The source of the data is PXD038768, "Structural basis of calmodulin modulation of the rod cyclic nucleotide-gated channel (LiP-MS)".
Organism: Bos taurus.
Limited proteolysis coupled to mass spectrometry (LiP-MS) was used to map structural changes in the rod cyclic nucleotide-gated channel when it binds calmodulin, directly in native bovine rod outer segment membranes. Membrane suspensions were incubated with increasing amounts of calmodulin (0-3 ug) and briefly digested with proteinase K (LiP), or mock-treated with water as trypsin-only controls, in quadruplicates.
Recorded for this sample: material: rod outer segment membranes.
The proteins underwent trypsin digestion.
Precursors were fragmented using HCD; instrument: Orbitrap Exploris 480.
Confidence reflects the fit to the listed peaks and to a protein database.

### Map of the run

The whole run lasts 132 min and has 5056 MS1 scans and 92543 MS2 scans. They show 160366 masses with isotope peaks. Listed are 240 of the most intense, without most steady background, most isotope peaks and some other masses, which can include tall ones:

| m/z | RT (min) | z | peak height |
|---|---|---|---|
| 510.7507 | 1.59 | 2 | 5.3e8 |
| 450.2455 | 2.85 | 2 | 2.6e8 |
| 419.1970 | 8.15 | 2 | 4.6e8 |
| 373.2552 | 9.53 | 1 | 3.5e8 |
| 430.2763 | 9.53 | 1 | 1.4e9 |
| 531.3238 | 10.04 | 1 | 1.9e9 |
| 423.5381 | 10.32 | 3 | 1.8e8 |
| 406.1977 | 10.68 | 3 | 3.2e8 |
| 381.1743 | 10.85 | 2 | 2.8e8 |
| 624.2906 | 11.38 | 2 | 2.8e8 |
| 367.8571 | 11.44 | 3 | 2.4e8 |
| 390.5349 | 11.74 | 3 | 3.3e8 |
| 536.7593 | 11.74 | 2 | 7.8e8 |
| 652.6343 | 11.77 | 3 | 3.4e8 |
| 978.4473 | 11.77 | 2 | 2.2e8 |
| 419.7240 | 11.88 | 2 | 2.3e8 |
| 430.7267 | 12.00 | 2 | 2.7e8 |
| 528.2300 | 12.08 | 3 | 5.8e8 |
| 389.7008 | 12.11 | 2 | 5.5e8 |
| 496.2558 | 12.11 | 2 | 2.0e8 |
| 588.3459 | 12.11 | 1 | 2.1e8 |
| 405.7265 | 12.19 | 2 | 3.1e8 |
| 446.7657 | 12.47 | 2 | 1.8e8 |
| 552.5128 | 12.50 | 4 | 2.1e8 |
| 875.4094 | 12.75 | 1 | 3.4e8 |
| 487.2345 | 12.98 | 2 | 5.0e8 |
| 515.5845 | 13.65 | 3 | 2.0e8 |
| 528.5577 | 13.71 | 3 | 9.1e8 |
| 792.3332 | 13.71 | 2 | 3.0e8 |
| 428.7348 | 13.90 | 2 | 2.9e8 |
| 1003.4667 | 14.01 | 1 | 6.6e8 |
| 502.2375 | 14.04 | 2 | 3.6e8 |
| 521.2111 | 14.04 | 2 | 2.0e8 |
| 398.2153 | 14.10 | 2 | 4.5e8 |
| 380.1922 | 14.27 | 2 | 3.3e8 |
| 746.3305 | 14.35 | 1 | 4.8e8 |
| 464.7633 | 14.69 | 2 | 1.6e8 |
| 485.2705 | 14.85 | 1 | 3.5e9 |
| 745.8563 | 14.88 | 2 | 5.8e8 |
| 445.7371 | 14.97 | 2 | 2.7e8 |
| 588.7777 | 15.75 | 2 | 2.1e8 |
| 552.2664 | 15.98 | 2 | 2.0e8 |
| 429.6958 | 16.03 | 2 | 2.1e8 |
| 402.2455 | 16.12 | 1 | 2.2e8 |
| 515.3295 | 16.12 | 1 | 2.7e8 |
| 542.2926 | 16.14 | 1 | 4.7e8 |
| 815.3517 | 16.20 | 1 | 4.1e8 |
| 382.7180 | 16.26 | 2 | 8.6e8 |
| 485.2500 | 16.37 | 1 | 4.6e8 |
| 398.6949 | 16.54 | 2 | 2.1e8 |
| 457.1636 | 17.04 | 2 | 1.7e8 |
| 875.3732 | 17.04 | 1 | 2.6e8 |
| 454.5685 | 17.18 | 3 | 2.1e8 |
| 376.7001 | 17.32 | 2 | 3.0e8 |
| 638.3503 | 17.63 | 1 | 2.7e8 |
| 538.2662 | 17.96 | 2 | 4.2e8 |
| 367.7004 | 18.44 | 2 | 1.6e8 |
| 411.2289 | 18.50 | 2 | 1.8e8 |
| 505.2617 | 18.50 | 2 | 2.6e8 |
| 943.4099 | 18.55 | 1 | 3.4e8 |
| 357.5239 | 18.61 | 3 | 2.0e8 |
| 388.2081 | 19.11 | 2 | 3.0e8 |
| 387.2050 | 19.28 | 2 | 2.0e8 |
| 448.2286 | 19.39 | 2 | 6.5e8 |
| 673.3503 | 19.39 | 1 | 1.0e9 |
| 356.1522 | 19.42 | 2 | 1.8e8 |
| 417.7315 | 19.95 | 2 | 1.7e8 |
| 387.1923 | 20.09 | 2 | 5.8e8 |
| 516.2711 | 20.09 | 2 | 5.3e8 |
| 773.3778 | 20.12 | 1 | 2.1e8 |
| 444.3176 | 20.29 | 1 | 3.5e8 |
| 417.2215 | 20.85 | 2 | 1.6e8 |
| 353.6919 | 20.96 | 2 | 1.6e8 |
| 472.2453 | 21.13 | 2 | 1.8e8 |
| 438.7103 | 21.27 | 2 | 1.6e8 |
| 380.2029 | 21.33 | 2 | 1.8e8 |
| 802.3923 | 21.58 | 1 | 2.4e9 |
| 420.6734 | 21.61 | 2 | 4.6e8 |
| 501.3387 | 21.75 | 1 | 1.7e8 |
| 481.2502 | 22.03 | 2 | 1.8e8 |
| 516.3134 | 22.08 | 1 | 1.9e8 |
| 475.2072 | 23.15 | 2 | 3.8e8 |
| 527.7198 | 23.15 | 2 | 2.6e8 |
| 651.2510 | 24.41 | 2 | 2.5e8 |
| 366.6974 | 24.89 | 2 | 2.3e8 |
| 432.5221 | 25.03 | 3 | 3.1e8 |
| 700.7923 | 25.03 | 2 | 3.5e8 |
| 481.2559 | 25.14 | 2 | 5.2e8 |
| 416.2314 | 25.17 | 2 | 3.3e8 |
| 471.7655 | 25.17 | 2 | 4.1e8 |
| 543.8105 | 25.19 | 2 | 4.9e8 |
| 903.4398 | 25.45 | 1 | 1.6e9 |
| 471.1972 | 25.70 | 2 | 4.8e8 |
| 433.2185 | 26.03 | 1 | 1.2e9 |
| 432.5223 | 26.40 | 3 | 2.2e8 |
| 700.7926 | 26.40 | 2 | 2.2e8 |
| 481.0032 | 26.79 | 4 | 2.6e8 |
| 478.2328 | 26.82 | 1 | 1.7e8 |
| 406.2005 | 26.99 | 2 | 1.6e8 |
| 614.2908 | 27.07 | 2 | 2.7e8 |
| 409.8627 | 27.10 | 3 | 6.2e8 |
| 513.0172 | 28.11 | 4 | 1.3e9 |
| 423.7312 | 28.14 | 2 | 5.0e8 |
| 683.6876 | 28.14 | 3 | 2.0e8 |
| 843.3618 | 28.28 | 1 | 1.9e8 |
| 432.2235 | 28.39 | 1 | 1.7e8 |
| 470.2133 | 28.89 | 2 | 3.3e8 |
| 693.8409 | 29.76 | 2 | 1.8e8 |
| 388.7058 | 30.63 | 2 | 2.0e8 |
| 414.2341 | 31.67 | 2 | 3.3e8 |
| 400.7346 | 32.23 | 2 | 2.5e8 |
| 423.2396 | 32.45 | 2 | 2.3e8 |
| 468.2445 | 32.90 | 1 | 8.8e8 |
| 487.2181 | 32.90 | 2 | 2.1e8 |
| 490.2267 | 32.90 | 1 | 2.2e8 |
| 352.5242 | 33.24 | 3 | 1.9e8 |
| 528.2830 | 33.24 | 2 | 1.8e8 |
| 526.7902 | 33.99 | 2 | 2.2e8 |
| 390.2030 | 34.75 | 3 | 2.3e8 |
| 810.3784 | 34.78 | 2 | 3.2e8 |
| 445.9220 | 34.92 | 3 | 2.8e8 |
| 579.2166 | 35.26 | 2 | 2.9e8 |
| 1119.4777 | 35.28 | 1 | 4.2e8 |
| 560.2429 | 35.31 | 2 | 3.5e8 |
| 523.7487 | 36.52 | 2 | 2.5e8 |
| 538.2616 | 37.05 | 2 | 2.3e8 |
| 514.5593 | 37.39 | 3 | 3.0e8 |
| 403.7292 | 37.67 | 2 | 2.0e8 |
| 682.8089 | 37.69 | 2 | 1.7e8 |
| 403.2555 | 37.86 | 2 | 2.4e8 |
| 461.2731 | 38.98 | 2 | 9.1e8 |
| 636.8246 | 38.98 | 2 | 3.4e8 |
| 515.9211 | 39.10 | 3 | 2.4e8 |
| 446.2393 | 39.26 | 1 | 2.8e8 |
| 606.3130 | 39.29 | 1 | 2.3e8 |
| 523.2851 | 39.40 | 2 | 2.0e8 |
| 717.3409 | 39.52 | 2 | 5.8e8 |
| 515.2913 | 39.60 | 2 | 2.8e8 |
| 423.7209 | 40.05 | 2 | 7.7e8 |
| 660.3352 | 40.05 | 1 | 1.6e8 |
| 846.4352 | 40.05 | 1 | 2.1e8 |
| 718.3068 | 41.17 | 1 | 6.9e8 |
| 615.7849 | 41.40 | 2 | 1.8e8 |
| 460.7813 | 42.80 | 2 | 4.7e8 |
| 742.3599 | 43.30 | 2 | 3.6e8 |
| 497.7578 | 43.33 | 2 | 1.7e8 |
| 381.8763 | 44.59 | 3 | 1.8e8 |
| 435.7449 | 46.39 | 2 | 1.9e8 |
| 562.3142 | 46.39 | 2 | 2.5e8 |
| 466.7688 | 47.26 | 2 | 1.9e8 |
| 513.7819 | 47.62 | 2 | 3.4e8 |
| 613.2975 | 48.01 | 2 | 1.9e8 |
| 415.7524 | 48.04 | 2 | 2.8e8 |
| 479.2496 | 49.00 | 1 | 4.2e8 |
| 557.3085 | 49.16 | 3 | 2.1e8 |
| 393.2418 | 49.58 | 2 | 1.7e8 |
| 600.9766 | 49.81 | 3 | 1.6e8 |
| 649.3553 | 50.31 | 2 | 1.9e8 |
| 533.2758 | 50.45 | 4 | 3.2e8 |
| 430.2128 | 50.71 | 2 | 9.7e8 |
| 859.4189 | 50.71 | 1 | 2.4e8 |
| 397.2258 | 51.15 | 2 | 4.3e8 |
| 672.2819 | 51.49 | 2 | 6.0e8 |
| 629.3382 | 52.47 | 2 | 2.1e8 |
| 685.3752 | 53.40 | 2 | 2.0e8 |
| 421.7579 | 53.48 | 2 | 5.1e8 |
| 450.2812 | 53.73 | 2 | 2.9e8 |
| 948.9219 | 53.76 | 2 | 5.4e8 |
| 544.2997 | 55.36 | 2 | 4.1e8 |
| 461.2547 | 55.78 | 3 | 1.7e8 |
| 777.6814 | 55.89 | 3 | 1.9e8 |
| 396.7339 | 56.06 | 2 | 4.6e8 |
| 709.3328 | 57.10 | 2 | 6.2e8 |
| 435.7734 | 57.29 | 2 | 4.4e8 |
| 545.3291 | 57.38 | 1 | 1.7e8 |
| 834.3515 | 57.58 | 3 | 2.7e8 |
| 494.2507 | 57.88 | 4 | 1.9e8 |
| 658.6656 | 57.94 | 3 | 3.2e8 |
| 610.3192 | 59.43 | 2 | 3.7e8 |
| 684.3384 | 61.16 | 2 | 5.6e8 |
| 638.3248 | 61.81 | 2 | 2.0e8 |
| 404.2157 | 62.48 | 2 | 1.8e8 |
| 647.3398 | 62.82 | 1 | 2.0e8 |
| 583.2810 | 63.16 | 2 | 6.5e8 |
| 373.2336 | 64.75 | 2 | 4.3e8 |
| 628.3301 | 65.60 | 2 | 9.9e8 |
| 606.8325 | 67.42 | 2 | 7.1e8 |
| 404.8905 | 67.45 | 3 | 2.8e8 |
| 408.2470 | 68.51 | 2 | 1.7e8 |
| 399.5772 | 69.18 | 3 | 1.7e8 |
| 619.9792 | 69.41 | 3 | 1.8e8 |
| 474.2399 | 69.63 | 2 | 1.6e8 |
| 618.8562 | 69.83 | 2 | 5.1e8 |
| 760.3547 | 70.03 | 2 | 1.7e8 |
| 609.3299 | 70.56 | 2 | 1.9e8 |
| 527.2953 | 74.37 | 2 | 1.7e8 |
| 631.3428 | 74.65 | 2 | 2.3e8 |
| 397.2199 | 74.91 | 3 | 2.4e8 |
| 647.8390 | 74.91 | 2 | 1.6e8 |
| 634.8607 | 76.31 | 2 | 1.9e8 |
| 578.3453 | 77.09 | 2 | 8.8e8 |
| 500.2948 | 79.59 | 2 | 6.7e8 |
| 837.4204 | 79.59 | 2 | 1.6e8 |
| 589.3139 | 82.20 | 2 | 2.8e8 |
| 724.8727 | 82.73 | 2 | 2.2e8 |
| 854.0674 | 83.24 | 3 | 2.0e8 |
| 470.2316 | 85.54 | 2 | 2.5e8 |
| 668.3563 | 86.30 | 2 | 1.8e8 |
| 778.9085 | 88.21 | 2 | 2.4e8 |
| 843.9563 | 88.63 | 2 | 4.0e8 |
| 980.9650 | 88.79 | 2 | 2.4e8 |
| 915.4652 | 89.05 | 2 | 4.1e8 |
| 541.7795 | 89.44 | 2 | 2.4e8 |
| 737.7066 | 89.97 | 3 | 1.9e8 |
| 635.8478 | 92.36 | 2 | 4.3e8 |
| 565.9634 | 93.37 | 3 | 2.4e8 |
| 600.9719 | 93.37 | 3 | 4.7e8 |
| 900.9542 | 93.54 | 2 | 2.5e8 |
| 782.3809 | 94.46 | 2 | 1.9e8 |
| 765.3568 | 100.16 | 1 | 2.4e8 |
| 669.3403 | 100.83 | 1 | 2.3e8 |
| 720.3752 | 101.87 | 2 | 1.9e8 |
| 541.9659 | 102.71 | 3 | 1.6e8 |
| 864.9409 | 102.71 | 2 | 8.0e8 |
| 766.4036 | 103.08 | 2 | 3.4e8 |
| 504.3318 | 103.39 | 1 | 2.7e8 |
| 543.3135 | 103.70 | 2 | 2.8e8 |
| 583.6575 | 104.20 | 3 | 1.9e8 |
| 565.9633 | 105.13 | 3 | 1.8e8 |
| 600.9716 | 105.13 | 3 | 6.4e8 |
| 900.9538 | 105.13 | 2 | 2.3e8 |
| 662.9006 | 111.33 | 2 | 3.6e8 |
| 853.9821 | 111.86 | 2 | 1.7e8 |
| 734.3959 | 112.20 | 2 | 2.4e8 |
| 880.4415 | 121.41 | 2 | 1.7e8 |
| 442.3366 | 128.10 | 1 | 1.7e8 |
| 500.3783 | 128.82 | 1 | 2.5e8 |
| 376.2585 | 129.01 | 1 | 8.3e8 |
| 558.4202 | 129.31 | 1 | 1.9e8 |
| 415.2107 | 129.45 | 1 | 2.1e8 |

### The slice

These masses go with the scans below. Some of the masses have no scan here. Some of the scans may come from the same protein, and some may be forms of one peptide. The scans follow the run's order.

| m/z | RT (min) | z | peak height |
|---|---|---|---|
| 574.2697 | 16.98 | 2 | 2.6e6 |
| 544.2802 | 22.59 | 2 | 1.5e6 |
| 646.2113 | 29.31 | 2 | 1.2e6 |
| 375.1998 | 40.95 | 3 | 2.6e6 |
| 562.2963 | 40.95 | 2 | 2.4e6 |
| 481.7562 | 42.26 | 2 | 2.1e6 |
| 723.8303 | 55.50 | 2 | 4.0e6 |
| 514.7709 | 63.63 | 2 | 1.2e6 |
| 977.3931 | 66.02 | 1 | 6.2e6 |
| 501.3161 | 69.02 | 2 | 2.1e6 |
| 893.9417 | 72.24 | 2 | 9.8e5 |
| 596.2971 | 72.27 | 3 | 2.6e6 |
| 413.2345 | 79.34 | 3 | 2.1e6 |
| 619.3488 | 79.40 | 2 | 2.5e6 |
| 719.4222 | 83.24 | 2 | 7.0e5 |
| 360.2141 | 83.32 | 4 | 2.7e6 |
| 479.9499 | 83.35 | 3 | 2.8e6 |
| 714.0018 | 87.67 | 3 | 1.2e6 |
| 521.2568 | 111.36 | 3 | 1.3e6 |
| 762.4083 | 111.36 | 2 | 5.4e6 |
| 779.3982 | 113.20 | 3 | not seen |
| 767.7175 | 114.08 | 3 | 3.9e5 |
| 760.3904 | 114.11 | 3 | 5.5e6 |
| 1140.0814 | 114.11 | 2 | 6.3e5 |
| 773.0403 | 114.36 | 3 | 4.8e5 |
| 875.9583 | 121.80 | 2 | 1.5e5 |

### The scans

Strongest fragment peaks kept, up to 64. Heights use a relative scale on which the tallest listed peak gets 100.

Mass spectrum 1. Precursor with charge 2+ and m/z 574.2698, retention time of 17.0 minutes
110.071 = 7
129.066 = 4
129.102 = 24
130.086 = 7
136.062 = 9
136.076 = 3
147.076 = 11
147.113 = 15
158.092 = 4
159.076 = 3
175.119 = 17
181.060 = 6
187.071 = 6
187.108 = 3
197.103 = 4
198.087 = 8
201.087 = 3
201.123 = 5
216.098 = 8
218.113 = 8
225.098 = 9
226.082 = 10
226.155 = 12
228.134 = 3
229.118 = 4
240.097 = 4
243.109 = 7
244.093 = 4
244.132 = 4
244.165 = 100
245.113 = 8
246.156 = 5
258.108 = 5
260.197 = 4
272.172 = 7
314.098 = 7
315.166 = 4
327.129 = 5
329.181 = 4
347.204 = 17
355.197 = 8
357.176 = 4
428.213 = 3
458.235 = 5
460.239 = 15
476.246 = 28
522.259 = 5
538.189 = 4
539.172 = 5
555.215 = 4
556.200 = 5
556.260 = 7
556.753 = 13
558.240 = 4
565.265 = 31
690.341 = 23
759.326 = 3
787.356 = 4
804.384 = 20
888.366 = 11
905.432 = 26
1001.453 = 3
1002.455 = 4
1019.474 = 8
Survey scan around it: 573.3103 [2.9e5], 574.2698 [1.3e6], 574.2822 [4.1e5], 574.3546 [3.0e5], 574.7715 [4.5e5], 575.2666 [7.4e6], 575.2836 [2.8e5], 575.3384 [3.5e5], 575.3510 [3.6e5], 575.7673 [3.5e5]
Matched peaks: 158.092 is y1-NH3; 175.119 is y1; 225.098 is b2-H2O; 226.082 is b2-NH3; 243.109 is b2; 246.156 is y2; 327.129 is b3-NH3; 347.204 is y3; 458.235 is y4-H2O; 476.246 is y4; 555.215 is b5-H2O; 556.200 is b5-NH3; 565.265 is precursor-H2O 2+; 690.341 is y6; 787.356 is y7-NH3; 804.384 is y7; 905.432 is y8; 1002.455 is y9-NH3; 1019.474 is y9
ID: QNTNDVETAR, firm, 99%
Protein: Catenin beta-1 (CTNNB1, Q0VCX4)

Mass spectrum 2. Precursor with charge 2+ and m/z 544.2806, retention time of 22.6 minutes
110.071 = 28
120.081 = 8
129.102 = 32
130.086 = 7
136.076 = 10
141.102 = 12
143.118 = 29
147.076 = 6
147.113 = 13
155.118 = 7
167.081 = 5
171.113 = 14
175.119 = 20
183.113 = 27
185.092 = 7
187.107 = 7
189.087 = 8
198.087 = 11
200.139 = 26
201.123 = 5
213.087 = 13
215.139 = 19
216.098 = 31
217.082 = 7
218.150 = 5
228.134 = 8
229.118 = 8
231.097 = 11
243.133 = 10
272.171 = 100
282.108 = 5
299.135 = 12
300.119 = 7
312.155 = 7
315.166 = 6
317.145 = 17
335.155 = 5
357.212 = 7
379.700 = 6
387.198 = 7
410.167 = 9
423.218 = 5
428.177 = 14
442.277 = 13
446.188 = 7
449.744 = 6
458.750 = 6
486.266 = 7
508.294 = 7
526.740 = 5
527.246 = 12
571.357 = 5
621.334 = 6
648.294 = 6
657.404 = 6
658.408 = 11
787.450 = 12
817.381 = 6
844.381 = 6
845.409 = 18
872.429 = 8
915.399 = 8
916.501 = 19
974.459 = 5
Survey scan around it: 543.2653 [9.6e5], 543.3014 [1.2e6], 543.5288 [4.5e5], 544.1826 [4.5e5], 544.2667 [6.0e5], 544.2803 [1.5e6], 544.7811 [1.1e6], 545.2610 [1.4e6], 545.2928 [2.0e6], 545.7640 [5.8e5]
Matched peaks: 110.071 is immonium H; 120.081 is immonium F; 129.102 is y1-H2O; 130.086 is y1-NH3; 147.113 is y1; 200.139 is y2-H2O; 201.123 is y2-NH3; 215.139 is a2; 218.150 is y2; 243.133 is b2; 312.155 is b3-H2O; 379.700 is y6 2+; 423.218 is y7 2+; 621.334 is y5; 974.459 is y8
ID: IESHQFQAK, good, 95%
Protein: F-actin-capping protein subunit alpha-2 (CAPZA2, Q5E997)

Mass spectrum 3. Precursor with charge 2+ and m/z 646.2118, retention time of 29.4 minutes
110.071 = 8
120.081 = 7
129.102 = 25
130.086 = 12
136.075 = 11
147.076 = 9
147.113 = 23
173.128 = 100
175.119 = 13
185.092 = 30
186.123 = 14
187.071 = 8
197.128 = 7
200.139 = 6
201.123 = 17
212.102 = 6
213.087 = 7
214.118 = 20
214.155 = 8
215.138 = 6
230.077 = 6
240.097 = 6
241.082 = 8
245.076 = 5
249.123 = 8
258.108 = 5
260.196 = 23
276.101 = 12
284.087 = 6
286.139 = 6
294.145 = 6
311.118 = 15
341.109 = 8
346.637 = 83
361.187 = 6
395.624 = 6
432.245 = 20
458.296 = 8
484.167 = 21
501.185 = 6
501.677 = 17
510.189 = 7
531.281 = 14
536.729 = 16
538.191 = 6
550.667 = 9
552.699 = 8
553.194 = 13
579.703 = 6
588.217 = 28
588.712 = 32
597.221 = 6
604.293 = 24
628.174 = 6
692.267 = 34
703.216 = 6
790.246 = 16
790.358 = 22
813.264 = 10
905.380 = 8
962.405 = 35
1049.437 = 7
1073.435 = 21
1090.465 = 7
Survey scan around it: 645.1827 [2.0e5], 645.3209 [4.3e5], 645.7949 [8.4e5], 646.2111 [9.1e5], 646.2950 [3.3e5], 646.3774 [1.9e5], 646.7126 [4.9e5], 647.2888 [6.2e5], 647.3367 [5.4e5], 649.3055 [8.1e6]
Matched peaks: -
ID: no peptide assigned
Seems to contain ions of: SIQGDGEGDGDLK, 2+, precursor 645.79. Ions: 147.113 is y1; 201.123 is b2; 260.196 is y2; 432.245 is y4; 604.293 is y6; 790.358 is y8; 905.380 is y9; 962.405 is y10; 1090.465 is y11

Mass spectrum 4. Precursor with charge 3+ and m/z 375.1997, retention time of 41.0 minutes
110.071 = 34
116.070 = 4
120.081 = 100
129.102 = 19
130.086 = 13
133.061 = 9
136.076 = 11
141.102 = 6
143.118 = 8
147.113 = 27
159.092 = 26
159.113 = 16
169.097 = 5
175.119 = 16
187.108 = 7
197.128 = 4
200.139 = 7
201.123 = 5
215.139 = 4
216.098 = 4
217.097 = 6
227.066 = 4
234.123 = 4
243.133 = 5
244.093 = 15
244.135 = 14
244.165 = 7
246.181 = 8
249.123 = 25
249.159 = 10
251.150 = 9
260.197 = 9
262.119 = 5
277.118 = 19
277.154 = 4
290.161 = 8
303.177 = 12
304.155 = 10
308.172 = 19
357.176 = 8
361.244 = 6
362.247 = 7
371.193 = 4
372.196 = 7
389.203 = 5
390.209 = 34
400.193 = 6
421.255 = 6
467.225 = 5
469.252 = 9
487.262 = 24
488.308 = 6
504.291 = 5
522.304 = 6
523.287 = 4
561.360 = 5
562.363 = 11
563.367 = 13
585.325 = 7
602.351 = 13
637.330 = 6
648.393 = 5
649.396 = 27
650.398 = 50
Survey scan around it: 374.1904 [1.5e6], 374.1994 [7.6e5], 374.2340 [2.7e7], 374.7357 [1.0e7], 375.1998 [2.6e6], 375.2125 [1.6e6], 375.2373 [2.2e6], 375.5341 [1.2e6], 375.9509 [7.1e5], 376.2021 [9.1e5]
Matched peaks: 110.071 is immonium H; 143.118 is a2; 175.119 is y1; 244.135 is y4 2+; 290.161 is b3-H2O; 303.177 is y2; 308.172 is b3; 372.196 is y3-H2O; 390.209 is y3; 421.255 is b4; 467.225 is int. HLTD; 469.252 is y4-H2O; 487.262 is y4; 504.291 is b5-H2O; 522.304 is b5; 637.330 is b6
ID: GLHLTDPSQR, firm, 99%
Protein: Catenin beta-1 (CTNNB1, Q0VCX4)

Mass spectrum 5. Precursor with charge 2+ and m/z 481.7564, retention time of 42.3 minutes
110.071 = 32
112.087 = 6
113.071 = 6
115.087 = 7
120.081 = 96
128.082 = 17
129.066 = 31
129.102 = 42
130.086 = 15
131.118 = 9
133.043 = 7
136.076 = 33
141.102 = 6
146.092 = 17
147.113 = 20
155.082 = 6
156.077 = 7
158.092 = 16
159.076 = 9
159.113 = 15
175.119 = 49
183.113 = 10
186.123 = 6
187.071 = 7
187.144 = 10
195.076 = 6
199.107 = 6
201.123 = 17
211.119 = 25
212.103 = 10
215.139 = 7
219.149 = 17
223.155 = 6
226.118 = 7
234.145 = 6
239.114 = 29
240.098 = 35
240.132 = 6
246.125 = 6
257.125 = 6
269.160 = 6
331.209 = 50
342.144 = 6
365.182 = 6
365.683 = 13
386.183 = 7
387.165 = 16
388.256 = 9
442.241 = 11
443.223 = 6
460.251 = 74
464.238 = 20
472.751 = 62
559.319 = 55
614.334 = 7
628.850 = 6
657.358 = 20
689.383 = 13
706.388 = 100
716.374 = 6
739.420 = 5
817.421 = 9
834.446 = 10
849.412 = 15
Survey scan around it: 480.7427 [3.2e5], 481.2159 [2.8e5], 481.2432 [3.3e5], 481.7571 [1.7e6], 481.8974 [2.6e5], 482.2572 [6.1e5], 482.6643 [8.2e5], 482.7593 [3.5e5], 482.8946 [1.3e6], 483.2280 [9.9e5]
Matched peaks: 112.087 is immonium R-NH3; 120.081 is immonium F; 158.092 is y1-NH3; 159.076 is int. EG-CO; 175.119 is y1; 187.071 is int. EG; 239.114 is b2-H2O; 240.098 is b2-NH3; 257.125 is b2; 331.209 is y3; 386.183 is b3-H2O; 387.165 is b3-NH3; 442.241 is y4-H2O; 443.223 is y4-NH3; 460.251 is y4; 472.751 is precursor-H2O 2+; 559.319 is y5; 706.388 is y6; 817.421 is y7-NH3; 834.446 is y7
ID: QQFVEGVR, firm, 99%
Protein: Catenin beta-1 (CTNNB1, Q0VCX4)

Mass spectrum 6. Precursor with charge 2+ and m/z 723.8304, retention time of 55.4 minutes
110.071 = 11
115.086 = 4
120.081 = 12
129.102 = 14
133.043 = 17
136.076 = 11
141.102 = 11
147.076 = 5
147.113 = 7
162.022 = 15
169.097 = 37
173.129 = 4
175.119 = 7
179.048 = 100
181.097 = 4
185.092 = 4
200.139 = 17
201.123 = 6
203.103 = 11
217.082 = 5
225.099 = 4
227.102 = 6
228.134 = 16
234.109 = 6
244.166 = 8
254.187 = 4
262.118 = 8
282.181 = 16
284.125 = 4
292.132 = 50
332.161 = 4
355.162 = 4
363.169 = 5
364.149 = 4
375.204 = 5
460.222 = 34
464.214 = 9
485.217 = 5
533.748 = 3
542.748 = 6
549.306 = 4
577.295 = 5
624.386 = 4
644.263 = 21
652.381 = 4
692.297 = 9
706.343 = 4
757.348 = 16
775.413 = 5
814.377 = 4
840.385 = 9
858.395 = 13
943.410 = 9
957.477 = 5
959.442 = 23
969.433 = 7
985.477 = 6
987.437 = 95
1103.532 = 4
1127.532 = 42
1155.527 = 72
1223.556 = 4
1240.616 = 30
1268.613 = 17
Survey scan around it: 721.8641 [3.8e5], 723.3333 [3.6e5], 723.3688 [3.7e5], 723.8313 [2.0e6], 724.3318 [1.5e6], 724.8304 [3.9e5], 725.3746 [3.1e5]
Matched peaks: 133.043 is immonium C(cam); 141.102 is int. PA-CO; 169.097 is int. PA; 179.048 is y1; 227.102 is int. EP; 282.181 is int. PAI; 292.132 is y2; 363.169 is y3; 460.222 is y4; 485.217 is b9-H2O 2+; 533.748 is b10-H2O 2+; 542.748 is b10 2+; 644.263 is b6; 757.348 is b7; 840.385 is b8-H2O; 858.395 is b8; 959.442 is a9; 969.433 is b9-H2O; 987.437 is b9; 1127.532 is a11; 1155.527 is b11; 1240.616 is a12; 1268.613 is b12
ID: AGDREDITEPAIC[Carbamidomethyl], firm, 99%
Protein: Catenin beta-1 (CTNNB1, Q0VCX4)

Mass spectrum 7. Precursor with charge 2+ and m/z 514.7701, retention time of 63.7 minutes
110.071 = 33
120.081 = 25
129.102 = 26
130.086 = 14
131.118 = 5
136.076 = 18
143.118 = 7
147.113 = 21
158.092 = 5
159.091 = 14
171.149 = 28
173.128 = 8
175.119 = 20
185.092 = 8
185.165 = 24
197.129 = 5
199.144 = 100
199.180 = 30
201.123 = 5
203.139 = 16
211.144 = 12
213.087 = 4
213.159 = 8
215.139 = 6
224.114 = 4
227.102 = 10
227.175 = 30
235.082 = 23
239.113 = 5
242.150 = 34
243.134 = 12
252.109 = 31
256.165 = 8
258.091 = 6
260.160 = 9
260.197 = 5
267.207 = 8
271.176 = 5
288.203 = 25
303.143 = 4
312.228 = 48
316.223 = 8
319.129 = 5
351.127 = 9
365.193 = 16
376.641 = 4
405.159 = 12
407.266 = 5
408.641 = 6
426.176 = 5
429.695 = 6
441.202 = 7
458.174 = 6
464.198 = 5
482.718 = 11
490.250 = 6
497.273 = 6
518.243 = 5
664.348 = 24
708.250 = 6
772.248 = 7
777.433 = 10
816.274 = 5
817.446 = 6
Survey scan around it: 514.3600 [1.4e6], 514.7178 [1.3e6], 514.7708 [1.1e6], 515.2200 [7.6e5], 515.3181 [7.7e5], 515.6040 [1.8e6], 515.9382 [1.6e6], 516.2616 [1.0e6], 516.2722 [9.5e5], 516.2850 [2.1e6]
Matched peaks: 110.071 is immonium H; 120.081 is immonium F; 129.102 is y1-H2O; 130.086 is y1-NH3; 147.113 is y1; 224.114 is a2; 235.082 is b2-NH3; 252.109 is b2; 260.197 is y2; 365.193 is b3; 405.159 is int. PC[Carbamidomethyl]F; 407.266 is y3; 518.243 is int. LPC[Carbamidomethyl]F; 664.348 is y5; 777.433 is y6
ID: NHLPC[Carbamidomethyl]FLK, firm, 98%
Protein: LMAN2 protein (LMAN2, A6QP36)

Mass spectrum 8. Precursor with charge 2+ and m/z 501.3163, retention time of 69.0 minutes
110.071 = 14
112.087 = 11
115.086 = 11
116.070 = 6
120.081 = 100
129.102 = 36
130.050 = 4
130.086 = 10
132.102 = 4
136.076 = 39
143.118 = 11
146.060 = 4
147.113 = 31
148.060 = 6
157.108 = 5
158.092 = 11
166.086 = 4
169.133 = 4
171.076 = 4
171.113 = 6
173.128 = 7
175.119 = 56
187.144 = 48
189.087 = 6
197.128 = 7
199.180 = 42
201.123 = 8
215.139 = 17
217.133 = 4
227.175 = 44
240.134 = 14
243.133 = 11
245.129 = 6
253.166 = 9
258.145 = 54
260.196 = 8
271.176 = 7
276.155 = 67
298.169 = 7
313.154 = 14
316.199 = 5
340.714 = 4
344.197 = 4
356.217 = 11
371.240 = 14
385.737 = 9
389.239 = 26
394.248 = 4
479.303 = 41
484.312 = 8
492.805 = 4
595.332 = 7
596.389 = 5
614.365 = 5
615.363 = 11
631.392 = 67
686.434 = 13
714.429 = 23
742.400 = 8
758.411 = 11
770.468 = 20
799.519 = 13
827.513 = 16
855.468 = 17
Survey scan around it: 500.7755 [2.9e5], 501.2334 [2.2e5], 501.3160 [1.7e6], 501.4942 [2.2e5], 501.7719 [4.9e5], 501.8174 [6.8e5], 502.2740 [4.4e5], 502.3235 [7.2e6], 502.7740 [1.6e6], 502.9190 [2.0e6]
Matched peaks: 112.087 is immonium R-NH3; 120.081 is immonium F; 157.108 is y1-H2O; 158.092 is y1-NH3; 175.119 is y1; 187.144 is a2; 197.128 is b2-H2O; 215.139 is b2; 271.176 is y2-NH3; 316.199 is y5 2+; 344.197 is int. PFV; 371.240 is b3; 385.737 is y6-NH3 2+; 394.248 is y6 2+; 492.805 is precursor-NH3 2+; 614.365 is y5-NH3; 615.363 is b5; 631.392 is y5; 686.434 is a6; 714.429 is b6; 770.468 is y6-NH3; 799.519 is a7; 827.513 is b7
ID: TLRPFVLR, firm, 98%
Protein: Phospholipid scramblase (PLSCR4, A2VE63)

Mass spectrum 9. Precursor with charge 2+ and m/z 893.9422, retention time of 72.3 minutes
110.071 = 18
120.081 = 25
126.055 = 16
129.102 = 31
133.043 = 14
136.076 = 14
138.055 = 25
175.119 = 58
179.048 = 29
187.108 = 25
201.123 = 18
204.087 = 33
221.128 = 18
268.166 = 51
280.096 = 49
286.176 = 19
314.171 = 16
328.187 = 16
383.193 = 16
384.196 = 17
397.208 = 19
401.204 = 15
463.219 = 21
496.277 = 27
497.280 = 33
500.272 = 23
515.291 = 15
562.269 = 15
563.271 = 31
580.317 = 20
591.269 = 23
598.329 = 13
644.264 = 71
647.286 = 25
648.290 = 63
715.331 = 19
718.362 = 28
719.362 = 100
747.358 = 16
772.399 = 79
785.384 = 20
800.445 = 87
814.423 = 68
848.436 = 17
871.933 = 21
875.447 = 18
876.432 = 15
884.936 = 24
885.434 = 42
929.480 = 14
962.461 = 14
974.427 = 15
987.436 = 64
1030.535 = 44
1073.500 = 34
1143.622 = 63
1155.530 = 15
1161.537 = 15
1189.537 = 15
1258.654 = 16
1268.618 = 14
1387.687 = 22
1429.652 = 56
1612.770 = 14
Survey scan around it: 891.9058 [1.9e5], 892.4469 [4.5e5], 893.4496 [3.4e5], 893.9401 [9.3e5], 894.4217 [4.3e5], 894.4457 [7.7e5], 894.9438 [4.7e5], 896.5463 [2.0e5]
Compared with scan 6, the neutral mass is about 340.22 Da heavier. Recurring here: scan 6's b6, b9, b11 and b12. Shifted by that mass: scan 6's y4 to 800.445 (y7 here).
Matched peaks: 133.043 is immonium C(cam); 175.119 is y1; 644.264 is b6; 772.399 is y13 2+; 800.445 is y7; 884.936 is precursor-H2O 2+; 885.434 is precursor-NH3 2+; 929.480 is y8; 987.436 is b9; 1030.535 is y9; 1143.622 is y10; 1155.530 is b11; 1258.654 is y11; 1268.618 is b12; 1387.687 is y12; 1612.770 is b15
ID: AGDREDITEPAIC[Carbamidomethyl]ALR, firm, 99%
Protein: Catenin beta-1 (CTNNB1, Q0VCX4)

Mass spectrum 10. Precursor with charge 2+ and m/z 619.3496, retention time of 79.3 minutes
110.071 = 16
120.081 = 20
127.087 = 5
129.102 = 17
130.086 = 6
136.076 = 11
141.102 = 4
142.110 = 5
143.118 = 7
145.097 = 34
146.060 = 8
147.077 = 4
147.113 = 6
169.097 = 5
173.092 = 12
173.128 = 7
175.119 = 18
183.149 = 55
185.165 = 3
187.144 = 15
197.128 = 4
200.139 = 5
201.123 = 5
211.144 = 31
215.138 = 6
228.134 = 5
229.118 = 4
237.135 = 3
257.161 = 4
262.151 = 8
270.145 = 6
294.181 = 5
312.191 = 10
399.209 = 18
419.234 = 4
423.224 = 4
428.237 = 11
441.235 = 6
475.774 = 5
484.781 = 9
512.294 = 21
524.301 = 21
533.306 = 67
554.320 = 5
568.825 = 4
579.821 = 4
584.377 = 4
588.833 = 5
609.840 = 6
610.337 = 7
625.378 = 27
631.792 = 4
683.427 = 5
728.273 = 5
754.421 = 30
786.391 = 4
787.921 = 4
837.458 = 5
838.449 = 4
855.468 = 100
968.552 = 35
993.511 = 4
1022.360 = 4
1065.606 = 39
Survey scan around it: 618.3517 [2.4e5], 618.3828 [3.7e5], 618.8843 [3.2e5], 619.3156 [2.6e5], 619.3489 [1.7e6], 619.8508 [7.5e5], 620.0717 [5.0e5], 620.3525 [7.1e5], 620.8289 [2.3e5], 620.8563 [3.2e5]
Matched peaks: 110.071 is immonium H; 141.102 is int. AP-CO; 145.097 is a2; 169.097 is int. AP; 173.092 is b2; 175.119 is y1; 183.149 is int. PL-CO; 187.144 is int. LT-CO; 197.128 is int. LT-H2O; 211.144 is int. PL; 215.138 is int. LT; 262.151 is y2; 270.145 is b3; 294.181 is int. PLT-H2O; 312.191 is int. PLT; 399.209 is y3; 419.234 is y7-H2O 2+; 428.237 is y7 2+; 441.235 is int. PLTE; 475.774 is y8-H2O 2+; 484.781 is y8 2+; 512.294 is y4; 524.301 is y9-H2O 2+; 533.306 is y9 2+; 554.320 is int. PLTEL; 568.825 is y10 2+; 610.337 is precursor-H2O 2+; 625.378 is y5; 754.421 is y6; 837.458 is y7-H2O; 838.449 is y7-NH3; 855.468 is y7; 968.552 is y8; 1065.606 is y9
ID: TAPLTELLHSR, firm, 99%
Protein: Catenin beta-1 (CTNNB1, Q0VCX4)

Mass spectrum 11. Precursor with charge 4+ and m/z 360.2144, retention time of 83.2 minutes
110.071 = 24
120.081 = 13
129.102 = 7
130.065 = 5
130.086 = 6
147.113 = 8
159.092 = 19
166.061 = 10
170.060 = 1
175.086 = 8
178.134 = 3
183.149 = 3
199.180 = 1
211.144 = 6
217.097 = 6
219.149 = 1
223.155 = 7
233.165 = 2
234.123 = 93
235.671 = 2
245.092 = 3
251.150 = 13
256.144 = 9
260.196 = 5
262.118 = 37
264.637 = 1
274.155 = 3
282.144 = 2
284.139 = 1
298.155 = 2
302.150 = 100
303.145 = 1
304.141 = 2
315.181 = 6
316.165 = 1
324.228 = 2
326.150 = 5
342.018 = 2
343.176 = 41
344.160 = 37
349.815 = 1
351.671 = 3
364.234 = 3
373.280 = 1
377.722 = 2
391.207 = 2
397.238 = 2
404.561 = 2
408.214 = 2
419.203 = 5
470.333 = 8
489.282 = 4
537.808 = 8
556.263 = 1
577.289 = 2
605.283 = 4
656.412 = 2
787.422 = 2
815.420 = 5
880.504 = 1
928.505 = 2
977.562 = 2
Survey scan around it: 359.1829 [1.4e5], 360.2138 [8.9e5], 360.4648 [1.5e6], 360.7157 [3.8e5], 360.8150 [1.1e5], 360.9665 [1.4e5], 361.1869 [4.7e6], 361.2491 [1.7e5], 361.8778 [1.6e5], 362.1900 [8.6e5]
Matched peaks: 110.071 is immonium H; 129.102 is y1-H2O; 130.086 is y1-NH3; 147.113 is y1; 159.092 is immonium W; 199.180 is a2; 235.671 is y4 2+; 260.196 is y2; 364.234 is b3; 373.280 is y3; 397.238 is y6 2+; 404.561 is y10 3+; 470.333 is y4; 489.282 is y8 2+; 537.808 is y9 2+; 656.412 is y5; 880.504 is y7; 977.562 is y8
ID: LLHPPSHWPLIK, firm, 99%
Protein: Catenin beta-1 (CTNNB1, Q0VCX4)

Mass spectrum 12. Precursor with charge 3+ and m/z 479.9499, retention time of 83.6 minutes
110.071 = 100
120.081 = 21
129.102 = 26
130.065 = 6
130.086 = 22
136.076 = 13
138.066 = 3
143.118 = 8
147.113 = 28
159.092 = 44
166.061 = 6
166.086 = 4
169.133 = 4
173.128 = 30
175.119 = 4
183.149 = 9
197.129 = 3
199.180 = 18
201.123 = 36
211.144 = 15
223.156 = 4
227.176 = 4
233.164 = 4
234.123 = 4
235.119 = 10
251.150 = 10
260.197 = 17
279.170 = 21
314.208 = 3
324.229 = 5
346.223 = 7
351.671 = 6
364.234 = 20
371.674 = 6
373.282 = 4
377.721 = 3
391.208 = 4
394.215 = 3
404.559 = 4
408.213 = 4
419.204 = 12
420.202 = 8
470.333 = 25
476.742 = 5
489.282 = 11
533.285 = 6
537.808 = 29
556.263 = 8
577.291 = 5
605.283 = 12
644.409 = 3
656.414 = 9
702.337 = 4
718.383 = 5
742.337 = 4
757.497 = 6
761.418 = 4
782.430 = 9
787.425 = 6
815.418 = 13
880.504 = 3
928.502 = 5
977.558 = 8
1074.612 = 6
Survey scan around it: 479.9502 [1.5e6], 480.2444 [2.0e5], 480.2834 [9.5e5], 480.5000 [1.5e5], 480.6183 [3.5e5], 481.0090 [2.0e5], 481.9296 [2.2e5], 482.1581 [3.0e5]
Same neutral mass as scan 11, at another charge and at about the same time. Shared peaks include that scan's y3, y4, y5, y7, y8, y8 2+, y9 2+ and y10 3+.
Matched peaks: 110.071 is immonium H; 129.102 is y1-H2O; 130.086 is y1-NH3; 147.113 is y1; 159.092 is immonium W; 183.149 is int. PL-CO; 199.180 is a2; 211.144 is int. PL; 223.156 is int. LH-CO; 227.176 is b2; 235.119 is int. HP; 251.150 is int. LH; 260.197 is y2; 324.229 is int. PLI; 346.223 is b3-H2O; 364.234 is b3; 373.282 is y3; 404.559 is y10 3+; 419.204 is int. HPPS; 470.333 is y4; 489.282 is y8 2+; 533.285 is b9 2+; 537.808 is y9 2+; 605.283 is int. PPSHW; 656.414 is y5; 702.337 is int. PPSHWP; 782.430 is b7; 880.504 is y7; 977.558 is y8; 1074.612 is y9
ID: LLHPPSHWPLIK, firm, 99%
Protein: Catenin beta-1 (CTNNB1, Q0VCX4)

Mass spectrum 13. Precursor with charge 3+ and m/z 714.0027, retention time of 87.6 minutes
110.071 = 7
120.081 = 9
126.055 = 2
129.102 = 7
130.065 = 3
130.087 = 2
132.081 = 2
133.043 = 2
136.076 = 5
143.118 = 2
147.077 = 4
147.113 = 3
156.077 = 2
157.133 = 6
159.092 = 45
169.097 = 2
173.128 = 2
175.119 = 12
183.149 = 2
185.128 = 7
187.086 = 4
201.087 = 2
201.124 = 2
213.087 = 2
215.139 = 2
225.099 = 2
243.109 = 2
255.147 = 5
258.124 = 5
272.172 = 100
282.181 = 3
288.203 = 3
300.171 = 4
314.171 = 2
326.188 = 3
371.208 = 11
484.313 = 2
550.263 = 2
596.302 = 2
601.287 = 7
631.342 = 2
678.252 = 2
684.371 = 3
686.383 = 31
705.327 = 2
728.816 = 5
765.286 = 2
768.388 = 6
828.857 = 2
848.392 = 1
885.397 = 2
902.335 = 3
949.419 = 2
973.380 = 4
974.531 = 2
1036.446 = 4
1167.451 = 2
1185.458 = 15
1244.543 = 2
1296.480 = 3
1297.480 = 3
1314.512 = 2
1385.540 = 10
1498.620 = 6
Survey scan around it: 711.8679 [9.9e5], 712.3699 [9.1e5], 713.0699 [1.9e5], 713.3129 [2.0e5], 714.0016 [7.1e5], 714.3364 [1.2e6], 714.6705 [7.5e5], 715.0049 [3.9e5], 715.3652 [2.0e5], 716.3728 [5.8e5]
Matched peaks: 110.071 is immonium H; 120.081 is immonium F; 136.076 is immonium Y; 157.133 is a2; 159.092 is immonium W; 175.119 is y1; 185.128 is b2; 201.087 is int. AE; 213.087 is int. PD; 225.099 is int. HS; 255.147 is y2-NH3; 258.124 is int. AW; 272.172 is y2; 300.171 is int. WL; 314.171 is int. LAE; 371.208 is b3; 550.263 is y4; 684.371 is b6; 728.816 is y12 2+; 828.857 is y14 2+; 885.397 is y15 2+; 949.419 is y7; 1036.446 is y8; 1244.543 is y10
ID: LAWLAEPDAHSHFDYDPR, firm, 99%
Protein: Potassium voltage-gated channel subfamily C member 1 (KCNC1, F1N553)

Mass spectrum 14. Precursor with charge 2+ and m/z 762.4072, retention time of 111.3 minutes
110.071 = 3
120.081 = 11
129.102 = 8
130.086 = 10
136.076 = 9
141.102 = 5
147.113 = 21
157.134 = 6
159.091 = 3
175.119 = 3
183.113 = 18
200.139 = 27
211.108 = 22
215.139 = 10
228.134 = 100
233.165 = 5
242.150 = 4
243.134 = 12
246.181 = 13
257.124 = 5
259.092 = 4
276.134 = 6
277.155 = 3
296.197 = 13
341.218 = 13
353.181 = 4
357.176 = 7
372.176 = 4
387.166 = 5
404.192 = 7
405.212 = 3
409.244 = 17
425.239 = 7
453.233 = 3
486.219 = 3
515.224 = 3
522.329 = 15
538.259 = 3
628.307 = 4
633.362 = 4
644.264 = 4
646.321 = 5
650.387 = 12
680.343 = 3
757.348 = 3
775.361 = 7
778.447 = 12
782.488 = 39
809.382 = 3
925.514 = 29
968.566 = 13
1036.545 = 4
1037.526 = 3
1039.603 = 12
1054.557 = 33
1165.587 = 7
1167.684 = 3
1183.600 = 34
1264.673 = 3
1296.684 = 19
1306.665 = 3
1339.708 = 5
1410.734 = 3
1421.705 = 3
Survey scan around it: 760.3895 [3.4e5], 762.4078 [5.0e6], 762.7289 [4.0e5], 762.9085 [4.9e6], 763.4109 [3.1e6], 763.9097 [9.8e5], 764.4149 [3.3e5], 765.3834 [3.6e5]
Matched peaks: 120.081 is immonium F; 129.102 is y1-H2O; 130.086 is y1-NH3; 136.076 is immonium Y; 147.113 is y1; 200.139 is a2; 211.108 is b2-NH3; 215.139 is int. LE-CO; 228.134 is b2; 242.150 is int. QL; 243.134 is int. LE; 246.181 is y2; 257.124 is int. QQ; 259.092 is int. EE; 276.134 is int. FQ; 277.155 is int. LY; 341.218 is b3; 357.176 is int. NLE; 372.176 is int. LEE; 404.192 is int. FQQ; 405.212 is int. QLY; 409.244 is y3; 453.233 is b4-NH3; 486.219 is int. NLEE; 522.329 is y4; 633.362 is y5-NH3; 650.387 is y5; 778.447 is y6; 925.514 is y7; 1036.545 is y8-H2O; 1037.526 is y8-NH3; 1054.557 is y8; 1165.587 is y9-H2O; 1183.600 is y9; 1296.684 is y10; 1410.734 is y11
ID: LNLEEFQQLYVK, firm, 99%
Protein: Visinin-like protein 1 (VSNL1, P62763)

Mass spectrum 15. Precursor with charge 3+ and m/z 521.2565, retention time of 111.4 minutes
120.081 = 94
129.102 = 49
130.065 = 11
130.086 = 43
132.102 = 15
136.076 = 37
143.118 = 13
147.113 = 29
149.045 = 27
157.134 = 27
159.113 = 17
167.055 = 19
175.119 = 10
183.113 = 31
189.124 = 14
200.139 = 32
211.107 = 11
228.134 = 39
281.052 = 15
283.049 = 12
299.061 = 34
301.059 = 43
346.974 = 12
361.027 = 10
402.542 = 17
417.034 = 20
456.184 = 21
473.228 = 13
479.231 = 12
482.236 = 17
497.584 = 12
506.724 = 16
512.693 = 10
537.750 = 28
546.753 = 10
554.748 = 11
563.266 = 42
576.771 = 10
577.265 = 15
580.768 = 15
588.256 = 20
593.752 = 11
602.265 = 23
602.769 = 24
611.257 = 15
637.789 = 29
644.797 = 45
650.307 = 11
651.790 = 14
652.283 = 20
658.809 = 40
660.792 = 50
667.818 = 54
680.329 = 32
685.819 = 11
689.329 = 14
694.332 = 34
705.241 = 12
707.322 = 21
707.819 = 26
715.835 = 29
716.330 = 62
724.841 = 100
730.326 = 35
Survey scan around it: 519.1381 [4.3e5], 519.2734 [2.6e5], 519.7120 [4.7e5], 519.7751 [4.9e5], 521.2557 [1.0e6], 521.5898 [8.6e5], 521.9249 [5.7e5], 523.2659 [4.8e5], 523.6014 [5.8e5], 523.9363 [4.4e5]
Matched peaks: -
ID: no reliable match

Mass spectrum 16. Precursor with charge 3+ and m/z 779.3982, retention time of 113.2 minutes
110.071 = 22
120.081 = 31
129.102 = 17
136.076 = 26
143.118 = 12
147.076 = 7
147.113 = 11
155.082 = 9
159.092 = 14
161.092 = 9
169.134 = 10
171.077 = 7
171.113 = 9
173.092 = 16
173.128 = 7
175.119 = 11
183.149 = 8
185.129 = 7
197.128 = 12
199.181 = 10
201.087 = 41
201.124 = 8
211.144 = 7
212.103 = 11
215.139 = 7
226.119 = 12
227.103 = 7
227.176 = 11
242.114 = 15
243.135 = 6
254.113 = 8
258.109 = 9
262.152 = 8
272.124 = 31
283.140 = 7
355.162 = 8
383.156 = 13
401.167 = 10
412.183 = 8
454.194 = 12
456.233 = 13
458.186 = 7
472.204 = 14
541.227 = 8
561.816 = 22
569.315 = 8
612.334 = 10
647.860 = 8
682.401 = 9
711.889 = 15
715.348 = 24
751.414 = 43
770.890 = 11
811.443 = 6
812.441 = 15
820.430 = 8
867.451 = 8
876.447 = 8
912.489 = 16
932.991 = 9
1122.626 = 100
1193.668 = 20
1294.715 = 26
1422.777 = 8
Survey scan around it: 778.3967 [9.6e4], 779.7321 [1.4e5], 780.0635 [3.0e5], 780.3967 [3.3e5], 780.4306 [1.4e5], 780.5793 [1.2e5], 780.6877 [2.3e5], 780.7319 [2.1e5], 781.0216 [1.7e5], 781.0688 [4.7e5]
Matched peaks: 110.071 is immonium H; 173.092 is a2; 175.119 is y1; 183.149 is int. PL-CO; 185.129 is int. AI; 197.128 is int. LT-H2O; 199.181 is int. LL-CO; 201.087 is b2; 211.144 is int. PL; 215.139 is int. LT; 227.176 is int. LL; 243.135 is int. IE; 254.113 is b3-H2O; 258.109 is int. AEG; 262.152 is y2; 272.124 is b3; 383.156 is b4-H2O; 401.167 is b4; 454.194 is b5-H2O; 456.233 is y3; 472.204 is b5; 561.816 is y9 2+; 569.315 is y4; 647.860 is y11 2+; 682.401 is y5; 711.889 is y13 2+; 811.443 is y6; 867.451 is y16-H2O 2+; 876.447 is y16 2+; 912.489 is y7; 932.991 is y17 2+; 1122.626 is y9; 1193.668 is y10; 1294.715 is y11; 1422.777 is y13
ID: EAAEAIEAEGATAPLTELLH[Carbamidomethyl]SR, good, 90%
Protein: Catenin beta-1 (CTNNB1, Q0VCX4)

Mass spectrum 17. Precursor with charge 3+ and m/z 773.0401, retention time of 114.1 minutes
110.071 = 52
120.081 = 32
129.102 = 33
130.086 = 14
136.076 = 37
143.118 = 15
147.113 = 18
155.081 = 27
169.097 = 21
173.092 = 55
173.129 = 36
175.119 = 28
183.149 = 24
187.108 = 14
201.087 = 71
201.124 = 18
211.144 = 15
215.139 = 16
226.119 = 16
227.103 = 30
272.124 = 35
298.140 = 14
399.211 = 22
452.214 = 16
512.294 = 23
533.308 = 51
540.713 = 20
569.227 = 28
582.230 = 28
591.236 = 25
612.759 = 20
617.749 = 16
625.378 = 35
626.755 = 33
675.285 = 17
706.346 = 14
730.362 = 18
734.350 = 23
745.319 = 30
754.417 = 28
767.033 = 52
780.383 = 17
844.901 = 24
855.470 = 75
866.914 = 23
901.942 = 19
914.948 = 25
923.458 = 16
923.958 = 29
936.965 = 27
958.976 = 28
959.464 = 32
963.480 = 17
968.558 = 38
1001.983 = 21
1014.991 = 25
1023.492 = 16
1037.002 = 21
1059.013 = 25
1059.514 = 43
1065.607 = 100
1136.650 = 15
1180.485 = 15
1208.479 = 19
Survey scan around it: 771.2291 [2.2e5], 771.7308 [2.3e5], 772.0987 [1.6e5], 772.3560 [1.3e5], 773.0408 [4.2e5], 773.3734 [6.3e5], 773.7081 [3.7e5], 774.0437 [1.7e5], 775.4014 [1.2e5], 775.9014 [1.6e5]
Relative to scan 16, this peptide measures about 19.07 Da lighter. The peaks in common include scan 16's b2, b3 and y1. Moved by the same mass, divided by the ion's charge: that scan's y16 2+ to 866.914, y17 2+ to 923.458.
Matched peaks: 110.071 is immonium H; 169.097 is int. AP; 173.092 is a2; 175.119 is y1; 183.149 is int. PL-CO; 201.087 is b2; 211.144 is int. PL; 215.139 is int. LT; 272.124 is b3; 399.211 is y3; 512.294 is y4; 533.308 is y9 2+; 625.378 is y5; 706.346 is y20 3+; 754.417 is y6; 767.033 is precursor-H2O 3+; 855.470 is y7; 866.914 is y16 2+; 914.948 is y17-NH3 2+; 923.458 is y17 2+; 923.958 is y17 2+ isotope; 958.976 is y18 2+; 968.558 is y8; 1014.991 is y19-NH3 2+; 1023.492 is y19 2+; 1059.013 is y20 2+; 1059.514 is y20 2+ isotope; 1065.607 is y9; 1136.650 is y10
ID: EAAEAIEAEGATAPLTELLHSR + a potassium ion in place of a proton (+37.956 Da) (site open), good, 90%
Protein: Catenin beta-1 (CTNNB1, Q0VCX4)

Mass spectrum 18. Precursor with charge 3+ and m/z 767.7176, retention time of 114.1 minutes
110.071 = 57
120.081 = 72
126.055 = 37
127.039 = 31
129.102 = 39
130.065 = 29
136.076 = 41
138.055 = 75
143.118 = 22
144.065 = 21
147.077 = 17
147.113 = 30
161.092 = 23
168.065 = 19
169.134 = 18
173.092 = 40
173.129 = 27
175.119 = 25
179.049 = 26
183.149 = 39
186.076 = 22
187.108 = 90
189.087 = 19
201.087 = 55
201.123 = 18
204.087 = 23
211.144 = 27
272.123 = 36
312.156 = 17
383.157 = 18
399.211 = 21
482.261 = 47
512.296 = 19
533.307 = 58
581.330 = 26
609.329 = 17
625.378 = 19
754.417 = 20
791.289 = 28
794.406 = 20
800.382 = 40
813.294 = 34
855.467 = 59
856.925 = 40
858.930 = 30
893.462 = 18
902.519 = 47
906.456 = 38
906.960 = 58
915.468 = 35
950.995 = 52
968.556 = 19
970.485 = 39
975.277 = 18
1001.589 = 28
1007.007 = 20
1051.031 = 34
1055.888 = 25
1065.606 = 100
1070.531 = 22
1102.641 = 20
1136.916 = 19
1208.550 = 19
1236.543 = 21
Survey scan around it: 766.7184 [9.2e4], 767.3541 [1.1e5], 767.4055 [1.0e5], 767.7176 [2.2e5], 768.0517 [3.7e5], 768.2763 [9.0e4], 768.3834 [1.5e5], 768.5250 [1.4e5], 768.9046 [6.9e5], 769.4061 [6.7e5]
Against scan 16, the neutral mass is about 35.04 Da lighter. Recurring here: scan 16's b2, b3 and y1. Moved by the same mass, divided by the ion's charge: scan 16's y16 2+ to 858.930, y17 2+ to 915.468.
Matched peaks: 110.071 is immonium H; 173.092 is a2; 175.119 is y1; 183.149 is int. PL-CO; 201.087 is b2; 211.144 is int. PL; 272.123 is b3; 383.157 is b4-H2O; 399.211 is y3; 512.296 is y4; 533.307 is y9 2+; 625.378 is y5; 754.417 is y6; 794.406 is y15 2+; 855.467 is y7; 858.930 is y16 2+; 906.456 is y17-H2O 2+; 906.960 is y17-NH3 2+; 915.468 is y17 2+; 950.995 is y18 2+; 968.556 is y8; 1007.007 is y19-NH3 2+; 1051.031 is y20 2+; 1065.606 is y9; 1236.543 is b13
ID: EAAEAIEAEGATAPLTELLHSR with a sodium ion in place of a proton (+21.982 Da) (unlocalised), good, 90%
Protein: Catenin beta-1 (CTNNB1, Q0VCX4)

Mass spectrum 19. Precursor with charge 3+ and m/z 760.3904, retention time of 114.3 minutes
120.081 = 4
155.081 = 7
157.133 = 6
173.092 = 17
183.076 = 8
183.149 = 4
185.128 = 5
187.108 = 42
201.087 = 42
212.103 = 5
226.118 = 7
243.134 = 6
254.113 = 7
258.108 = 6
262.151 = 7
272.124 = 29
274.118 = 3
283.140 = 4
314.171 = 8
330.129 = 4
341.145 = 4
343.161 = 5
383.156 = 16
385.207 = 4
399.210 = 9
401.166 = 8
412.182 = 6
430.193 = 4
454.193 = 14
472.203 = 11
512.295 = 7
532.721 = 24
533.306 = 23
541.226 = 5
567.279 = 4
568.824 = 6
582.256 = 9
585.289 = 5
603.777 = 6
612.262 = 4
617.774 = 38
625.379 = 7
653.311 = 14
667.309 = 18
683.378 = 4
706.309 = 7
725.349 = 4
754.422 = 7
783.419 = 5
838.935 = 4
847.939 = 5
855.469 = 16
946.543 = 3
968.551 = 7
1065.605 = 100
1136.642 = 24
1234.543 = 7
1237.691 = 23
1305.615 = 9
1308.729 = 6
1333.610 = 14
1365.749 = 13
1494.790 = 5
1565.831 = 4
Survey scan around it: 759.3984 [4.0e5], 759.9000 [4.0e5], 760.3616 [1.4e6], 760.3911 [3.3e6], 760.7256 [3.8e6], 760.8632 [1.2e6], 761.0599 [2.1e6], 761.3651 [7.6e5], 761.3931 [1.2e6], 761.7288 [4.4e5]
Against scan 16, the neutral mass is about 57.02 Da lighter. Recurring here: scan 16's b2, b3, b4, b5 and y2. Moved by the same mass: scan 16's y3 to 399.210, y4 to 512.295, y5 to 625.379, y6 to 754.422, y7 to 855.469.
Matched peaks: 157.133 is int. AI-CO; 173.092 is a2; 183.076 is b2-H2O; 185.128 is int. AI; 201.087 is b2; 243.134 is int. IE; 254.113 is b3-H2O; 258.108 is int. AEG; 262.151 is y2; 272.124 is b3; 314.171 is int. EAI; 330.129 is int. EAE; 343.161 is int. AAEA; 383.156 is b4-H2O; 385.207 is int. AEAI; 399.210 is y3; 401.166 is b4; 454.193 is b5-H2O; 472.203 is b5; 512.295 is y4; 533.306 is y9 2+; 567.279 is b6-H2O; 568.824 is y10 2+; 585.289 is b6; 625.379 is y5; 683.378 is y13 2+; 754.422 is y6; 783.419 is y15 2+; 838.935 is y16-H2O 2+; 847.939 is y16 2+; 855.469 is y7; 968.551 is y8; 1065.605 is y9; 1136.642 is y10; 1237.691 is y11; 1308.729 is y12; 1365.749 is y13; 1494.790 is y14; 1565.831 is y15
ID: EAAEAIEAEGATAPLTELLHSR, firm, 99%
Protein: Catenin beta-1 (CTNNB1, Q0VCX4)

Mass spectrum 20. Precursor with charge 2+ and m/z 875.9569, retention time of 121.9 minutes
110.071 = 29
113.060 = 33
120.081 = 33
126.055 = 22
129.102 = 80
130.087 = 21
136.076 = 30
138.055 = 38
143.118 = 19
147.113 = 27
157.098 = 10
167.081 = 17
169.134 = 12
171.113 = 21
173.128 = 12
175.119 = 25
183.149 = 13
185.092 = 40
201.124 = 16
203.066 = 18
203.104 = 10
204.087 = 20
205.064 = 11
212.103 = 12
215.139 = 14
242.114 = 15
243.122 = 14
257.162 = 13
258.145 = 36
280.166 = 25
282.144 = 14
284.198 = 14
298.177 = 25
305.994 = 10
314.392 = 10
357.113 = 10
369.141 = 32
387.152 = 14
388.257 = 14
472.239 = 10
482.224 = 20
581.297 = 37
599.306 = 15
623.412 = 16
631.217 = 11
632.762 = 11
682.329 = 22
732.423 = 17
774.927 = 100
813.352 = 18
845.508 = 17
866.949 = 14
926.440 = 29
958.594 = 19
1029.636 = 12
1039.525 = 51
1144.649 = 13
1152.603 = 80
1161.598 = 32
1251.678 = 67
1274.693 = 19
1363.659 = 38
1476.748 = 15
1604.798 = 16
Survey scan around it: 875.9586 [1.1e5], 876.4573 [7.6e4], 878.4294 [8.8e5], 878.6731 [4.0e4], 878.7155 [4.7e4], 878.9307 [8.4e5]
Matched peaks: 129.102 is y1-H2O; 130.087 is y1-NH3; 147.113 is y1; 157.098 is int. PS-CO; 167.081 is int. PS-H2O; 173.128 is int. SI-CO; 185.092 is int. PS; 201.124 is int. SI; 203.066 is b2; 257.162 is y2-H2O; 258.145 is y2-NH3; 280.166 is int. PSI-H2O; 298.177 is int. PSI; 369.141 is b4-H2O; 387.152 is b4; 388.257 is y3; 482.224 is b5-H2O; 581.297 is b6-H2O; 599.306 is b6; 623.412 is int. PSIVLL; 774.927 is y13 2+; 813.352 is y6; 866.949 is precursor-H2O 2+; 926.440 is y7; 1039.525 is y8; 1152.603 is y9; 1251.678 is y10; 1363.659 is b12; 1476.748 is b13; 1604.798 is b14
ID: SDPSIVLLLQC[Carbamidomethyl]DIQK, carrying a sodium ion in place of a proton (+21.982 Da) at an undetermined site, good, 90%
Protein: Visinin-like protein 1 (VSNL1, P62763)

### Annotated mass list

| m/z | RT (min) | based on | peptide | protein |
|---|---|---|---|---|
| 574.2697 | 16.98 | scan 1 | QNTNDVETAR | CTNNB1 |
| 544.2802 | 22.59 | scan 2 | IESHQFQAK | CAPZA2 |
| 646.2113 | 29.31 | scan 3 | unknown | - |
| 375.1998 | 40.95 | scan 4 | GLHLTDPSQR | CTNNB1 |
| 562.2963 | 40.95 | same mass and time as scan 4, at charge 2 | GLHLTDPSQR | CTNNB1 |
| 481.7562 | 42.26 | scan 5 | QQFVEGVR | CTNNB1 |
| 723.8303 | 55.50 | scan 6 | AGDREDITEPAIC[Carbamidomethyl] | CTNNB1 |
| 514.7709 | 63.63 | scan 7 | NHLPC[Carbamidomethyl]FLK | LMAN2 |
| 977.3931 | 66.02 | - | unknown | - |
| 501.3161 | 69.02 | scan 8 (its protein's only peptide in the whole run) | TLRPFVLR | PLSCR4 (rests on one peptide) |
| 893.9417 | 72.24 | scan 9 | AGDREDITEPAIC[Carbamidomethyl]ALR | CTNNB1 |
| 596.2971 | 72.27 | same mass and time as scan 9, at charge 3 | AGDREDITEPAIC[Carbamidomethyl]ALR | CTNNB1 |
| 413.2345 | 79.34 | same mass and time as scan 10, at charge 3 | TAPLTELLHSR | CTNNB1 |
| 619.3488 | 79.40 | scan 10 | TAPLTELLHSR | CTNNB1 |
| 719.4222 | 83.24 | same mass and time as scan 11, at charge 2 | LLHPPSHWPLIK | CTNNB1 |
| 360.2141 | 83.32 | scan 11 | LLHPPSHWPLIK | CTNNB1 |
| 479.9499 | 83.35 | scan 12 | LLHPPSHWPLIK | CTNNB1 |
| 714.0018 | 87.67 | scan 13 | LAWLAEPDAHSHFDYDPR | KCNC1 |
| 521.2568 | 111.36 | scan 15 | unknown | - |
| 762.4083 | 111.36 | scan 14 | LNLEEFQQLYVK | VSNL1 |
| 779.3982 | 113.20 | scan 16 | EAAEAIEAEGATAPLTELLH[Carbamidomethyl]SR | CTNNB1 |
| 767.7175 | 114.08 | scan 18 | EAAEAIEAEGATAPLTELLHSR plus a sodium ion in place of a proton (+21.982 Da), site not determined | CTNNB1 |
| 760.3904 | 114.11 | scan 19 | EAAEAIEAEGATAPLTELLHSR | CTNNB1 |
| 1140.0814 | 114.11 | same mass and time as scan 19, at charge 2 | EAAEAIEAEGATAPLTELLHSR | CTNNB1 |
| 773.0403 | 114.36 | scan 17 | EAAEAIEAEGATAPLTELLHSR, carrying a potassium ion in place of a proton (+37.956 Da) at an undetermined site | CTNNB1 |
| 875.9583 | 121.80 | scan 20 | SDPSIVLLLQC[Carbamidomethyl]DIQK plus a sodium ion in place of a proton (+21.982 Da), site not determined | VSNL1 |

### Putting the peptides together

- Scans 1, 4, 5, 6, 9, 10, 11, 12, 16, 17, 18 and 19: 8 peptides of Catenin beta-1 (CTNNB1, Q0VCX4). These scans cover residues 203-212, 367-376, 454-469, 497-508, 558-565 and 626-647 of its 781 residues.
- Scans 14 and 20: 2 peptides of Visinin-like protein 1 (VSNL1, P62763). These scans cover residues 43-54 and 177-191 of its 191 residues.